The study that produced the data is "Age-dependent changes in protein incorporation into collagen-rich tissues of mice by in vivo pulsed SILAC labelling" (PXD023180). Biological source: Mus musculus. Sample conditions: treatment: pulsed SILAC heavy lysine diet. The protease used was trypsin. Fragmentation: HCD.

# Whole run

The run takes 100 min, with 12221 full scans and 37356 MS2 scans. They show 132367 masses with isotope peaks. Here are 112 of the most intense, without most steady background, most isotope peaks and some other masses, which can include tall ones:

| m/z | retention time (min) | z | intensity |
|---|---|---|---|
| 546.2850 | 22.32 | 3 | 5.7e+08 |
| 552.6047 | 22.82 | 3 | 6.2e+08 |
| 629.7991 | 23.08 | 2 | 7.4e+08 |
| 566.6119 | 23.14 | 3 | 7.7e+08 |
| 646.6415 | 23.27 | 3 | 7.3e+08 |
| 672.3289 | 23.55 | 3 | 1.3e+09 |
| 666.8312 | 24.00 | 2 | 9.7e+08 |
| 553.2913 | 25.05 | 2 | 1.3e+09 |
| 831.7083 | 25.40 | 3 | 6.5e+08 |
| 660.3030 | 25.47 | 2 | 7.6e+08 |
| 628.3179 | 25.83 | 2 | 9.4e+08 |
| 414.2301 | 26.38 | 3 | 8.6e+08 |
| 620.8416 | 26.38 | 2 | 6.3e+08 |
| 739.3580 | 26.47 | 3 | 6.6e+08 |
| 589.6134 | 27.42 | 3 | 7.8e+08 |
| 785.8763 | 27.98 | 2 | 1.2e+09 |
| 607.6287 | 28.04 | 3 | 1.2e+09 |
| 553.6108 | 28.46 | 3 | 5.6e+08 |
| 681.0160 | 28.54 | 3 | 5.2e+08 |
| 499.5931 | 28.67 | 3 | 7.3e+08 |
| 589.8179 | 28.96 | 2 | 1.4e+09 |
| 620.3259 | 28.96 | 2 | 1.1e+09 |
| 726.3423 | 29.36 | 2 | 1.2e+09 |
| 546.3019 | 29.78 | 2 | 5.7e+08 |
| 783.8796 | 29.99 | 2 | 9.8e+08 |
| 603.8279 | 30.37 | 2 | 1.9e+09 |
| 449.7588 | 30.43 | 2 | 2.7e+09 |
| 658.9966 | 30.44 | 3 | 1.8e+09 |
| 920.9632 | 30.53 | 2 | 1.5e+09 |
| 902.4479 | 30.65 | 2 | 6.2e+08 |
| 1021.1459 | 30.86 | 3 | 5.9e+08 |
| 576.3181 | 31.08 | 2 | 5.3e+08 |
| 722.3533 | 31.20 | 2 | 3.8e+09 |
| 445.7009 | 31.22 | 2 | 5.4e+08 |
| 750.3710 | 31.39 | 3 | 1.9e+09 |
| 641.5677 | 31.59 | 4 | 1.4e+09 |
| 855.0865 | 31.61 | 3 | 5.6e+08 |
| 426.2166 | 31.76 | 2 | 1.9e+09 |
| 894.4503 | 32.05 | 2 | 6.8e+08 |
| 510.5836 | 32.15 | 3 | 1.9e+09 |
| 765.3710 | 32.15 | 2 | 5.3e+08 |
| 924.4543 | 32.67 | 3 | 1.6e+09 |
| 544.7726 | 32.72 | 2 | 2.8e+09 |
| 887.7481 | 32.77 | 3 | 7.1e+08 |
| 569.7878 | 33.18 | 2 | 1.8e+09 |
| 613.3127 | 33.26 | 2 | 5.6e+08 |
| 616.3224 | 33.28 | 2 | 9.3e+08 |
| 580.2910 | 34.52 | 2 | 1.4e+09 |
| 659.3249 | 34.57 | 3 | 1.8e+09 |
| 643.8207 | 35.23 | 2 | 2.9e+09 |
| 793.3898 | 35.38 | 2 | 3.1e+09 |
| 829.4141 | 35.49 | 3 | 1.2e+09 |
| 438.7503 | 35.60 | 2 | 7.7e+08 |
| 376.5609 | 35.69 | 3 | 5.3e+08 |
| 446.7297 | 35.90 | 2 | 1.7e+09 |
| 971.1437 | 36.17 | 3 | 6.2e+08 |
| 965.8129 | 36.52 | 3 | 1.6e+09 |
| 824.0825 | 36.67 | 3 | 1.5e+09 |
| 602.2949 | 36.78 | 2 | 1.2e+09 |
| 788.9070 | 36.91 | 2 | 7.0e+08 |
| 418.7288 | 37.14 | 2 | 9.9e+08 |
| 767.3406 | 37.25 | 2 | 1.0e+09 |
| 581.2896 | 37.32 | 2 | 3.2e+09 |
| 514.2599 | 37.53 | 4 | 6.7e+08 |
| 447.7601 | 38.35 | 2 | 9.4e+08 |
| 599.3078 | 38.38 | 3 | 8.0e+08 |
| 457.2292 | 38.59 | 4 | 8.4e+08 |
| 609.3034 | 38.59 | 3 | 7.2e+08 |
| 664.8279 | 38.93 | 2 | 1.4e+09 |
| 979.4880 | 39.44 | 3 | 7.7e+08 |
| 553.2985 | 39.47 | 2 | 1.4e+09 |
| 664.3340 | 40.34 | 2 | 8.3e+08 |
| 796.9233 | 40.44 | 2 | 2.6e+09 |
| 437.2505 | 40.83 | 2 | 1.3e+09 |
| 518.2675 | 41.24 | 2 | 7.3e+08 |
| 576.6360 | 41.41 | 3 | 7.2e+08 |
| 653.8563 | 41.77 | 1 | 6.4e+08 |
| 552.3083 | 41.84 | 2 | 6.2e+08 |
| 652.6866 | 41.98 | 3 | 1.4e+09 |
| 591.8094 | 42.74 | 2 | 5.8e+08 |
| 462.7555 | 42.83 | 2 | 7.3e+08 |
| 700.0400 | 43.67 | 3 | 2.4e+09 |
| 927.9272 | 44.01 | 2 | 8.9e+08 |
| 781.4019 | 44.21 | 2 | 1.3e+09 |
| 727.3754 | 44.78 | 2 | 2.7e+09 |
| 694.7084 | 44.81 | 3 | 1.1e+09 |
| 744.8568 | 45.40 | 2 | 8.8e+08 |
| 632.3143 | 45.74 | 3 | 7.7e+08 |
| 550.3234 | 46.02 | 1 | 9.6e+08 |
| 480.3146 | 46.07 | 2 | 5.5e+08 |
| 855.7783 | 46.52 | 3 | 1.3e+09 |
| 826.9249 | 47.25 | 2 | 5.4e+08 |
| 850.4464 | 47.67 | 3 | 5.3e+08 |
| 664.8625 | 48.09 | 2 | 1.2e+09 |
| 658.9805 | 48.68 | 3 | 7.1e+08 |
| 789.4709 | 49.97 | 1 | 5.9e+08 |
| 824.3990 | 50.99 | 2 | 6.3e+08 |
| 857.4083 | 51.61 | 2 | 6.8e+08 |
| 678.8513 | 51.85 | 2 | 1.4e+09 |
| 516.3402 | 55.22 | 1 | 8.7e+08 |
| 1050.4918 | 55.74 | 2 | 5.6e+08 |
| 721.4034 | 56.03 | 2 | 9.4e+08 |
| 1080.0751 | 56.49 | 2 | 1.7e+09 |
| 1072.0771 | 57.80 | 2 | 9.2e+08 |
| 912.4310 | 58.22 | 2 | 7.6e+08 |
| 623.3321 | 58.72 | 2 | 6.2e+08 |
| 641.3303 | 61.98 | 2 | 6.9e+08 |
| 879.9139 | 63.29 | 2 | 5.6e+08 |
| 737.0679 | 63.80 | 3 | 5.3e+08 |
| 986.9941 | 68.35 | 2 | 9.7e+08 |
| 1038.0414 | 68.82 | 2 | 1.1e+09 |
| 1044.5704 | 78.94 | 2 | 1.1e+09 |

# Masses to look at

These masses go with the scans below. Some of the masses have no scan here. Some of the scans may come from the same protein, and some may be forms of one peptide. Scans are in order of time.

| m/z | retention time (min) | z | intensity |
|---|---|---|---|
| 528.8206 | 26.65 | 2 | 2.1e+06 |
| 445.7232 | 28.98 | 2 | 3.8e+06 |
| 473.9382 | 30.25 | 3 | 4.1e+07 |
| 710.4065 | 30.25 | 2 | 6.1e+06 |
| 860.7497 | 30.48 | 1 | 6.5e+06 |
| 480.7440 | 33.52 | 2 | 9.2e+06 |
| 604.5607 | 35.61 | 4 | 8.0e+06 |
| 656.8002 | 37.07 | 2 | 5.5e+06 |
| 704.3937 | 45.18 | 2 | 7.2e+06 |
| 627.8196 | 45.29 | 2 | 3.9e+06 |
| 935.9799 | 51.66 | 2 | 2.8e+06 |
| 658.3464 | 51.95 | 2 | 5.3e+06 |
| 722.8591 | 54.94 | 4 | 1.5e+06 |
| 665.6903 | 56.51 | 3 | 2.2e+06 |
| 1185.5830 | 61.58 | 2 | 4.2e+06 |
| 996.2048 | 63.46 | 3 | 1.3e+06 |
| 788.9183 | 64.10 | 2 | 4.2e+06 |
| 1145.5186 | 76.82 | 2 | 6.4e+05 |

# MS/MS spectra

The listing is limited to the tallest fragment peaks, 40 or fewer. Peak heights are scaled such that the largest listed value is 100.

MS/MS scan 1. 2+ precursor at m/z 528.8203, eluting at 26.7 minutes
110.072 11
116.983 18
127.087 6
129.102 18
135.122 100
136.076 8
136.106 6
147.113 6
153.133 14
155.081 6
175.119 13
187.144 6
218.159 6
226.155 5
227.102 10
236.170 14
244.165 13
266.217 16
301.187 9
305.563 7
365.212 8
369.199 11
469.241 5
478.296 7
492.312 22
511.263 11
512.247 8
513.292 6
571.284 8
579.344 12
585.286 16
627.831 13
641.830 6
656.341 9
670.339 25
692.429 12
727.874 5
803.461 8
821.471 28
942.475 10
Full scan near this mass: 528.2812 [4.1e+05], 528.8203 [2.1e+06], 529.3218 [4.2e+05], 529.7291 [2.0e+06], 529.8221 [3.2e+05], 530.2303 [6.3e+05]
Sequences that fit:
#1 TK[Label:13C(6)]ELSPELK[Label:13C(6)]: firm
Source protein: Neutrophil gelatinase-associated lipocalin (Lcn2, P11672)
Assigned peaks: 135.122 y1-H2O | 821.471 y7 | 492.312 y4 | 266.217 y2 | 236.170 b2 | 153.133 y1 | 579.344 y5 | 692.429 y6 | 365.212 b3 | 803.461 y7-H2O | 478.296 b4 | 218.159 b2-H2O | 136.106 y1-NH3

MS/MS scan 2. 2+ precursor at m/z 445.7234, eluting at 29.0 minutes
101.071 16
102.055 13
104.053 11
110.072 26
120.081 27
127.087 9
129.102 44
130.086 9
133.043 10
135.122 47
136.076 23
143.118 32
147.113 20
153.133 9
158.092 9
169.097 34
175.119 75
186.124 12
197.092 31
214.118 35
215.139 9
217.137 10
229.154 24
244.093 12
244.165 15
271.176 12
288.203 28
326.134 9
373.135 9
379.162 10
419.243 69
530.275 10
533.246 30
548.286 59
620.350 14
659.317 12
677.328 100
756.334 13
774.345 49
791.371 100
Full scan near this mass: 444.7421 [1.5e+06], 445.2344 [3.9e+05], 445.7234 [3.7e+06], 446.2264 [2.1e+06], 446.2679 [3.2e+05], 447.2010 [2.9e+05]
Sequences that fit:
#1 VNEEMIR: firm
Source protein: NADH-cytochrome b5 reductase 3 (Cyb5r3, Q9DCN2)
Assigned peaks: 677.328 y5 | 791.371 y6 | 175.119 y1 | 419.243 y3 | 548.286 y4 | 774.345 y6-NH3 | 214.118 b2 | 197.092 b2-NH3 | 288.203 y2 | 102.055 immonium E | 186.124 a2 | 659.317 y5-H2O | 271.176 y2-NH3 | 244.093 int NE | 104.053 immonium M | 530.275 y4-H2O | 158.092 y1-NH3 | 373.135 int NEE | 326.134 b3-NH3

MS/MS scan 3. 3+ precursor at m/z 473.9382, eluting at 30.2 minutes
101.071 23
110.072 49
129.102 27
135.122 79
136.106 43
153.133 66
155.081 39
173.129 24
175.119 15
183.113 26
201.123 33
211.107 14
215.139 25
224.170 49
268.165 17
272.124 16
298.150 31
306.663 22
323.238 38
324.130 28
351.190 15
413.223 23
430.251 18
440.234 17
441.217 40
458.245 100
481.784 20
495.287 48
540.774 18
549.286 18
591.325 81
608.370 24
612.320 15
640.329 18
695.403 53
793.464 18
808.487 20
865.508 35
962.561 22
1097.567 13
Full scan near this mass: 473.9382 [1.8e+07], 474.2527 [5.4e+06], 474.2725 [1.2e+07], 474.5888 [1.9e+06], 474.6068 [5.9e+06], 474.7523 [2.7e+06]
Sequences that fit:
#1 QMVVPGSLASPSLK[Label:13C(6)]: good
Source protein: Oncostatin-M-specific receptor subunit beta (Osmr, O70458)
Assigned peaks: 458.245 b4 | 135.122 y1-H2O | 153.133 y1 | 136.106 y1-NH3 | 441.217 b4-NH3 | 865.508 y9 | 608.370 y6 | 101.071 a1 | 962.561 y10 | 481.784 y10++ | 808.487 y8 | 430.251 a4 | 440.234 b4-H2O | 272.124 int SPS | 612.320 b6

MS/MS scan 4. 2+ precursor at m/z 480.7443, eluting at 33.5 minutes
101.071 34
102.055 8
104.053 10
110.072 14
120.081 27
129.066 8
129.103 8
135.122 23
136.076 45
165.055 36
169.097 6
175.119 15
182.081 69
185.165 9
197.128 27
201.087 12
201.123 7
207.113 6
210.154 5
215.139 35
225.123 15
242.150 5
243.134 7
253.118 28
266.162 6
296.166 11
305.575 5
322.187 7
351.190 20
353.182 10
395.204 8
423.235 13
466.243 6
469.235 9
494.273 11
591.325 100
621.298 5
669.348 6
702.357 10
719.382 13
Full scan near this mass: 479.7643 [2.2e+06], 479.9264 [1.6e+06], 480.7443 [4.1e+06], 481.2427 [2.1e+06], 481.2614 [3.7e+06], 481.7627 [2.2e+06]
Sequences that fit:
#1 SGFSLGSDGK[Label:13C(6)]: tentative
Source protein: Prolow-density lipoprotein receptor-related protein 1 (Lrp1, Q91ZX7), if the peptide is right
Assigned peaks: 120.081 immonium F | 135.122 y1-H2O | 469.235 y5 | 669.348 y7 | 210.154 y2

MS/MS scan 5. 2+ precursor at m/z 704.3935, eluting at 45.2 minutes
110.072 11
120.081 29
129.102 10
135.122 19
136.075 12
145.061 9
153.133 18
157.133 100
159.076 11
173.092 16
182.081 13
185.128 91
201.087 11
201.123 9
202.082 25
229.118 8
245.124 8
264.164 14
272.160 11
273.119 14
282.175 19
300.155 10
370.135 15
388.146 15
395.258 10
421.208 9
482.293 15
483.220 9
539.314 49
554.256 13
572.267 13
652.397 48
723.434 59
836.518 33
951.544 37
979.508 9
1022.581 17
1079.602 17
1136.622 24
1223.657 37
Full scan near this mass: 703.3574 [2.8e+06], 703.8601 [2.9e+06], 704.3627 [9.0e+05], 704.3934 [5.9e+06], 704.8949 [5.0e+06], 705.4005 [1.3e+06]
Sequences that fit:
#1 LASGGADLALGSIEK[Label:13C(6)]: firm
Source protein: Perilipin-1 (Plin1, Q8CGN5)
Assigned peaks: 157.133 a2 | 185.128 b2 | 723.434 y7 | 539.314 y5 | 652.397 y6 | 951.544 y9 | 1223.657 y13 | 836.518 y8 | 202.082 int SGG | 1136.622 y12 | 135.122 y1-H2O | 282.175 y2 | 153.133 y1 | 1022.581 y10 | 1079.602 y11 | 482.293 y4 | 273.119 int ASGG | 264.164 y2-H2O | 572.267 b7 | 554.256 b7-H2O | 159.076 int AS | 272.160 b3 | 395.258 y3 | 300.155 int ADL | 145.061 int SG | 201.123 int SI | 229.118 int DL

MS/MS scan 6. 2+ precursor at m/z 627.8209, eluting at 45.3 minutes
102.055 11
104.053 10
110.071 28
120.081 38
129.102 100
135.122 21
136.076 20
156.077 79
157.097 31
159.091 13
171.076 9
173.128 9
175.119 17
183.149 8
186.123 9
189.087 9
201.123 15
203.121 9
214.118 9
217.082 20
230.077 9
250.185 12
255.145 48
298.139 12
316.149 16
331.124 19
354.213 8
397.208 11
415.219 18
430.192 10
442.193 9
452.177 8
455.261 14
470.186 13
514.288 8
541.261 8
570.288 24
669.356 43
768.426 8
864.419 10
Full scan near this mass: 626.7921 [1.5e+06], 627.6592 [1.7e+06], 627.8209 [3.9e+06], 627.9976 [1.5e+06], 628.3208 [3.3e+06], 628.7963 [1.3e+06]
Sequences that fit:
#1 GVTDNVVDTVVH: firm
Source protein: Perilipin-1 (Plin1, Q8CGN5)
Assigned peaks: 129.102 a2 | 156.077 y1 | 255.145 y2 | 669.356 y6 | 157.097 b2 | 110.071 immonium H | 570.288 y5 | 217.082 int TD | 331.124 int TDN | 415.219 int VVDT | 316.149 int VTD | 201.123 int VT | 455.261 y4 | 470.186 b5-NH3 | 298.139 int VTD-H2O | 430.192 int VTDN | 173.128 int VT-CO | 189.087 int TD-CO | 186.123 int NV-CO | 214.118 int NV | 230.077 int DN | 768.426 y7 | 541.261 y10-NH3++ | 354.213 y3

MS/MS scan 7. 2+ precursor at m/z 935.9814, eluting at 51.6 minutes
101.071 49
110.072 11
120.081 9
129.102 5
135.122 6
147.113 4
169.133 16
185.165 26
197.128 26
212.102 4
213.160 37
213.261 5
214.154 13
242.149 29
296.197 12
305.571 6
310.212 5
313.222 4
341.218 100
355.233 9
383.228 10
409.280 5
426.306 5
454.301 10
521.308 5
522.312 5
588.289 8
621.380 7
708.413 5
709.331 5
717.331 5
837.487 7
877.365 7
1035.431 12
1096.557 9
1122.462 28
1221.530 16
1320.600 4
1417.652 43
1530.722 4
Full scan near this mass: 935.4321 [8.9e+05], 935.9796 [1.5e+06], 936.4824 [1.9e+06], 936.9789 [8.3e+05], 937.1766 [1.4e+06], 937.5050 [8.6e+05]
Sequences that fit:
#1 VLQLPVVSGTC[Carbamidomethyl]EC[Carbamidomethyl]FQK[Label:13C(6)]: firm
Source protein: Perilipin-1 (Plin1, Q8CGN5)
Assigned peaks: 341.218 b3 | 101.071 immonium Q | 1417.652 y12 | 213.160 b2 | 242.149 int LQ | 1122.462 y9 | 197.128 int PV | 185.165 a2 | 169.133 int PV-CO | 1221.530 y10 | 214.154 int LQ-CO | 1035.431 y8 | 296.197 int PVV | 383.228 int PVVS | 454.301 b4 | 120.081 immonium F | 355.233 int LQL | 588.289 y4 | 877.365 y6 | 135.122 y1-H2O | 409.280 int LPVV | 310.212 int LPV | 709.331 y12++ | 717.331 y5 | 426.306 a4 | 1320.600 y11 | 313.222 a3

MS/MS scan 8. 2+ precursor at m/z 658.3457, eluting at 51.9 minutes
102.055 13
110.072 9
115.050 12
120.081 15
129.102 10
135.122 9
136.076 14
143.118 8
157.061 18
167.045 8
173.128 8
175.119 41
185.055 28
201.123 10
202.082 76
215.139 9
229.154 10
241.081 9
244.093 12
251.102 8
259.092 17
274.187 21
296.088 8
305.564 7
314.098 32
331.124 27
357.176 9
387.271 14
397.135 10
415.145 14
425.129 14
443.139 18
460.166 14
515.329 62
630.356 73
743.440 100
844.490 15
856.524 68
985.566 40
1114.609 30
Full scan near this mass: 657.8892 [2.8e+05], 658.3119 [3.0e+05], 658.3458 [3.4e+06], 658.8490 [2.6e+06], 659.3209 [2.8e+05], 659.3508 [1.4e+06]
Sequences that fit:
#1 SNEELLDQLVR: firm
Source protein: Lamina-associated polypeptide 2, isoforms alpha/zeta (Tmpo, Q61033)
Assigned peaks: 743.440 y6 | 202.082 b2 | 630.356 y5 | 856.524 y7 | 515.329 y4 | 175.119 y1 | 985.566 y8 | 314.098 b3-NH3 | 1114.609 y9 | 185.055 b2-NH3 | 331.124 b3 | 274.187 y2 | 443.139 b4-NH3 | 259.092 int EE | 460.166 b4 | 387.271 y3 | 102.055 immonium E | 244.093 int NE | 357.176 int LDQ | 241.081 int EE-H2O

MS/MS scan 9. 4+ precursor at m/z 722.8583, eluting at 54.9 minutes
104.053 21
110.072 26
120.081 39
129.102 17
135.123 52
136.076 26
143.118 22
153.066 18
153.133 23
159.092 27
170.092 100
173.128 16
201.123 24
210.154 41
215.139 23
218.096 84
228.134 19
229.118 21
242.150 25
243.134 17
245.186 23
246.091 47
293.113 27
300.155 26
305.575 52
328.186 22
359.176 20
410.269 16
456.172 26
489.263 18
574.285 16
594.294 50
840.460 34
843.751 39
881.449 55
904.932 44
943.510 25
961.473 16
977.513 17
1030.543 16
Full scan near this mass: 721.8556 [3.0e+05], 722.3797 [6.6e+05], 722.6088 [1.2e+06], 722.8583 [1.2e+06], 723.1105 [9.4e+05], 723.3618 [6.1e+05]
Sequences that fit: no confident match

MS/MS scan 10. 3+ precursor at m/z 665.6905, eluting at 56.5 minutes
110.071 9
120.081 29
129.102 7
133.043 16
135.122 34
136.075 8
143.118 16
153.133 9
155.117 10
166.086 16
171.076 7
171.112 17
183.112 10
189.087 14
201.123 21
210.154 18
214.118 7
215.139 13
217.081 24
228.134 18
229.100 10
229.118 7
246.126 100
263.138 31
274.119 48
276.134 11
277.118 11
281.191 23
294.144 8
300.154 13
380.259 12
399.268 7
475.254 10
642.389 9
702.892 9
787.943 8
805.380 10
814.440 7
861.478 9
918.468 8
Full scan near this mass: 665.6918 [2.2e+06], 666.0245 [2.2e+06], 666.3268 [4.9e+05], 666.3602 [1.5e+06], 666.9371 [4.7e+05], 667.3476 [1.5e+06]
Sequences that fit:
#1 C[Carbamidomethyl]LFGLGEVDDK[Label:13C(6)]IYVVAGK[Label:13C(6)]: good
Source protein: Kelch-like protein 41 (Klhl41, A2AUC9)
Assigned peaks: 246.126 a2 | 274.119 b2 | 135.122 y1-H2O | 263.138 int YV | 120.081 immonium F | 281.191 y3 | 201.123 int EV-CO | 210.154 y2 | 228.134 int GLG | 171.112 int GL | 133.043 a1 | 143.118 int GL-CO | 300.154 int LGE | 380.259 y4 | 153.133 y1 | 642.389 y6 | 702.892 y13++ | 861.478 y16++ | 787.943 y15++ | 136.075 immonium Y | 229.118 int EV

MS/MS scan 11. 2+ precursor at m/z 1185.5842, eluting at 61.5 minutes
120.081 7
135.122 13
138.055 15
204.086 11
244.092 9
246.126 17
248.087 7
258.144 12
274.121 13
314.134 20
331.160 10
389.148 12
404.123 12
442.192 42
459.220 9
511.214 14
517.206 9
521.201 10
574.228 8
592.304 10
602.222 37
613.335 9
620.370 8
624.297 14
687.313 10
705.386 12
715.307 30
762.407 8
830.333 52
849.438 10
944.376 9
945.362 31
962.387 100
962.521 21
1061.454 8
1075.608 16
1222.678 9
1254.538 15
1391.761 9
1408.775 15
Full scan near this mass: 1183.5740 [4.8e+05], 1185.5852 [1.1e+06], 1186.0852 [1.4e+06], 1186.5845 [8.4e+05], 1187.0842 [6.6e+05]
Sequences that fit:
#1 SLGLK[Label:13C(6)]DDNIIFSVPTDQC[Carbamidomethyl]IDN: firm
Source protein: Neutrophil gelatinase-associated lipocalin (Lcn2, P11672)
Assigned peaks: 962.387 y8 | 442.192 int PTDQ | 602.222 int PTDQC[Carbamidomethyl] | 945.362 y8-NH3 | 715.307 int PTDQC[Carbamidomethyl]I | 962.521 b9 | 314.134 int PTD | 1075.608 b10 | 1408.775 b13 | 258.144 b3 | 389.148 int C[Carbamidomethyl]ID | 404.123 int DQC[Carbamidomethyl] | 521.201 y4 | 849.438 b8 | 944.376 y8-H2O | 1222.678 b11 | 517.206 int DQC[Carbamidomethyl]I | 1061.454 y9 | 620.370 b6 | 248.087 y2 | 120.081 immonium F

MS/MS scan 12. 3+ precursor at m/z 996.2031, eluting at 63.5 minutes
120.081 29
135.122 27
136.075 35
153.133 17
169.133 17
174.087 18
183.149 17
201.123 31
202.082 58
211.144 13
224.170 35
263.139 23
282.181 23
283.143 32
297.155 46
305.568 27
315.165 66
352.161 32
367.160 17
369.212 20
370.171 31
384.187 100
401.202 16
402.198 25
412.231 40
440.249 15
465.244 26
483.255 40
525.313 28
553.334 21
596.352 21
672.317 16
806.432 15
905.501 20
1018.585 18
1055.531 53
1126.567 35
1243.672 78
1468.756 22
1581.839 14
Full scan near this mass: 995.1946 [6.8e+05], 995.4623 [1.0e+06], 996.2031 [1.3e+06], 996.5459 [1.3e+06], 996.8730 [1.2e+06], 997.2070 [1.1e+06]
Sequences that fit:
#1 NSISVPIASTSDK[Label:13C(6)]VLGATLAGC[Carbamidomethyl]ELALGMAK[Label:13C(6)]: good
Source protein: Perilipin-1 (Plin1, Q8CGN5)
Assigned peaks: 384.187 b4-H2O | 1243.672 y25++ | 315.165 b3 | 202.082 b2 | 1055.531 y10 | 297.155 b3-H2O | 412.231 y4 | 483.255 b5-H2O | 224.170 y2 | 1126.567 y11 | 201.123 int SI | 525.313 y5 | 135.122 y1-H2O | 402.198 b4 | 282.181 int PIA | 1468.756 y15 | 596.352 y6 | 369.212 int PIAS | 174.087 a2 | 183.149 int PI-CO | 153.133 y1 | 1581.839 y16 | 211.144 int PI

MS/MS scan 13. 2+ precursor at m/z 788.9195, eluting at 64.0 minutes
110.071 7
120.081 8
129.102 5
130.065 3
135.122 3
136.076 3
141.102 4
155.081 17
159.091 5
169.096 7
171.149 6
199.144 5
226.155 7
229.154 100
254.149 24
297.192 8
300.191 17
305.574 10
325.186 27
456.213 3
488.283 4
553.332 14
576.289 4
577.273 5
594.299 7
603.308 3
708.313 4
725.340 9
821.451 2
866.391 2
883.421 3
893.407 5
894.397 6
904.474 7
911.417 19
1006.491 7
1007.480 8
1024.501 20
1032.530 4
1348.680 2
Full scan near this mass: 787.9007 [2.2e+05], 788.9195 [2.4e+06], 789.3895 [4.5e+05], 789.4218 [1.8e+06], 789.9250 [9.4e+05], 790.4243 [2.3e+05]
Sequences that fit:
#1 QGHSLAMWIPGVAPL: good
Source protein: Perilipin-1 (Plin1, Q8CGN5)
Assigned peaks: 229.154 y2 | 325.186 int PGVA | 254.149 int PGV | 1024.501 b9 | 911.417 b8 | 300.191 y3 | 155.081 int PG | 553.332 y6 | 725.340 b7 | 1007.480 b9-NH3 | 1006.491 b9-H2O | 594.299 b6 | 110.071 immonium H | 169.096 int AP | 894.397 b8-NH3 | 577.273 b6-NH3 | 893.407 b8-H2O | 159.091 immonium W | 576.289 b6-H2O | 708.313 b7-NH3 | 141.102 int AP-CO | 883.421 a8 | 456.213 b8++ | 1348.680 b13

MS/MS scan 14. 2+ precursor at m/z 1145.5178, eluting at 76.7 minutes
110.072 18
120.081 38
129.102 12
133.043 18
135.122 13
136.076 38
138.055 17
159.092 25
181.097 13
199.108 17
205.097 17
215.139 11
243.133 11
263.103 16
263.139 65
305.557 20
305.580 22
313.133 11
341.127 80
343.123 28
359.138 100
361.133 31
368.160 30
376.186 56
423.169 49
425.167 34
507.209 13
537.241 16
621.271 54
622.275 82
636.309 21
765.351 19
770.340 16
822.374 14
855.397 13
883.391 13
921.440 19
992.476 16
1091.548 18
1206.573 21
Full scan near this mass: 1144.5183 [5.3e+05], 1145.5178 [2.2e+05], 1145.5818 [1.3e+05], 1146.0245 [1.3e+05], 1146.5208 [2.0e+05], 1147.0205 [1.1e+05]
Sequences that fit:
#1 DGIHNVEGVAVDWMGDNLYW: firm
Source protein: Prolow-density lipoprotein receptor-related protein 1 (Lrp1, Q91ZX7)
Assigned peaks: 136.076 immonium Y | 368.160 y2 | 159.092 immonium W | 1206.573 b12 | 636.309 b6 | 765.351 b7 | 921.440 b9 | 1091.548 b11 | 110.072 immonium H | 205.097 y1 | 537.241 b5 | 992.476 b10 | 822.374 b8

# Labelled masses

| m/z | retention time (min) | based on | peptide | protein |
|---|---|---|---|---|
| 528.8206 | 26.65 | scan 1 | TK[Label:13C(6)]ELSPELK[Label:13C(6)] | Lcn2 |
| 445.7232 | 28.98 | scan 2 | VNEEMIR | Cyb5r3 |
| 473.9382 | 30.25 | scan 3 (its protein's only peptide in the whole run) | QMVVPGSLASPSLK[Label:13C(6)] | Osmr (rests on one peptide) |
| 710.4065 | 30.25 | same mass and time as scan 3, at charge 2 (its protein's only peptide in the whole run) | QMVVPGSLASPSLK[Label:13C(6)] | Osmr (rests on one peptide) |
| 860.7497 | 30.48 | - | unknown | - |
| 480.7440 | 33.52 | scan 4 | SGFSLGSDGK[Label:13C(6)] (only a guess) | Lrp1, if the peptide is right |
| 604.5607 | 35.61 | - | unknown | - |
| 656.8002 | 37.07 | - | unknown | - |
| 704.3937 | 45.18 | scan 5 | LASGGADLALGSIEK[Label:13C(6)] | Plin1 |
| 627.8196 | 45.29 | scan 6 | GVTDNVVDTVVH | Plin1 |
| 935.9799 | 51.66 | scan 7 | VLQLPVVSGTC[Carbamidomethyl]EC[Carbamidomethyl]FQK[Label:13C(6)] | Plin1 |
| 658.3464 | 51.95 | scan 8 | SNEELLDQLVR | Tmpo |
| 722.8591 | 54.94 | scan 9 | unknown | - |
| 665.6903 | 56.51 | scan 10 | C[Carbamidomethyl]LFGLGEVDDK[Label:13C(6)]IYVVAGK[Label:13C(6)] | Klhl41 |
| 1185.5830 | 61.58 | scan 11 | SLGLK[Label:13C(6)]DDNIIFSVPTDQC[Carbamidomethyl]IDN | Lcn2 |
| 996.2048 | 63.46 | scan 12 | NSISVPIASTSDK[Label:13C(6)]VLGATLAGC[Carbamidomethyl]ELALGMAK[Label:13C(6)] | Plin1 |
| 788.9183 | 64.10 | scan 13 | QGHSLAMWIPGVAPL | Plin1 |
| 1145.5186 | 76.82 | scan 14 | DGIHNVEGVAVDWMGDNLYW | Lrp1 |

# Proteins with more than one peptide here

- Scans 1 and 11: 2 peptides of Neutrophil gelatinase-associated lipocalin (Lcn2, P11672). These scans cover residues 163-171 and 180-200 of its 200 residues.
- Scans 5, 6, 7, 12 and 13: 5 peptides of Perilipin-1 (Plin1, Q8CGN5). These scans cover residues 24-39, 129-158, 172-186, 242-256 and 391-402 of its 517 residues.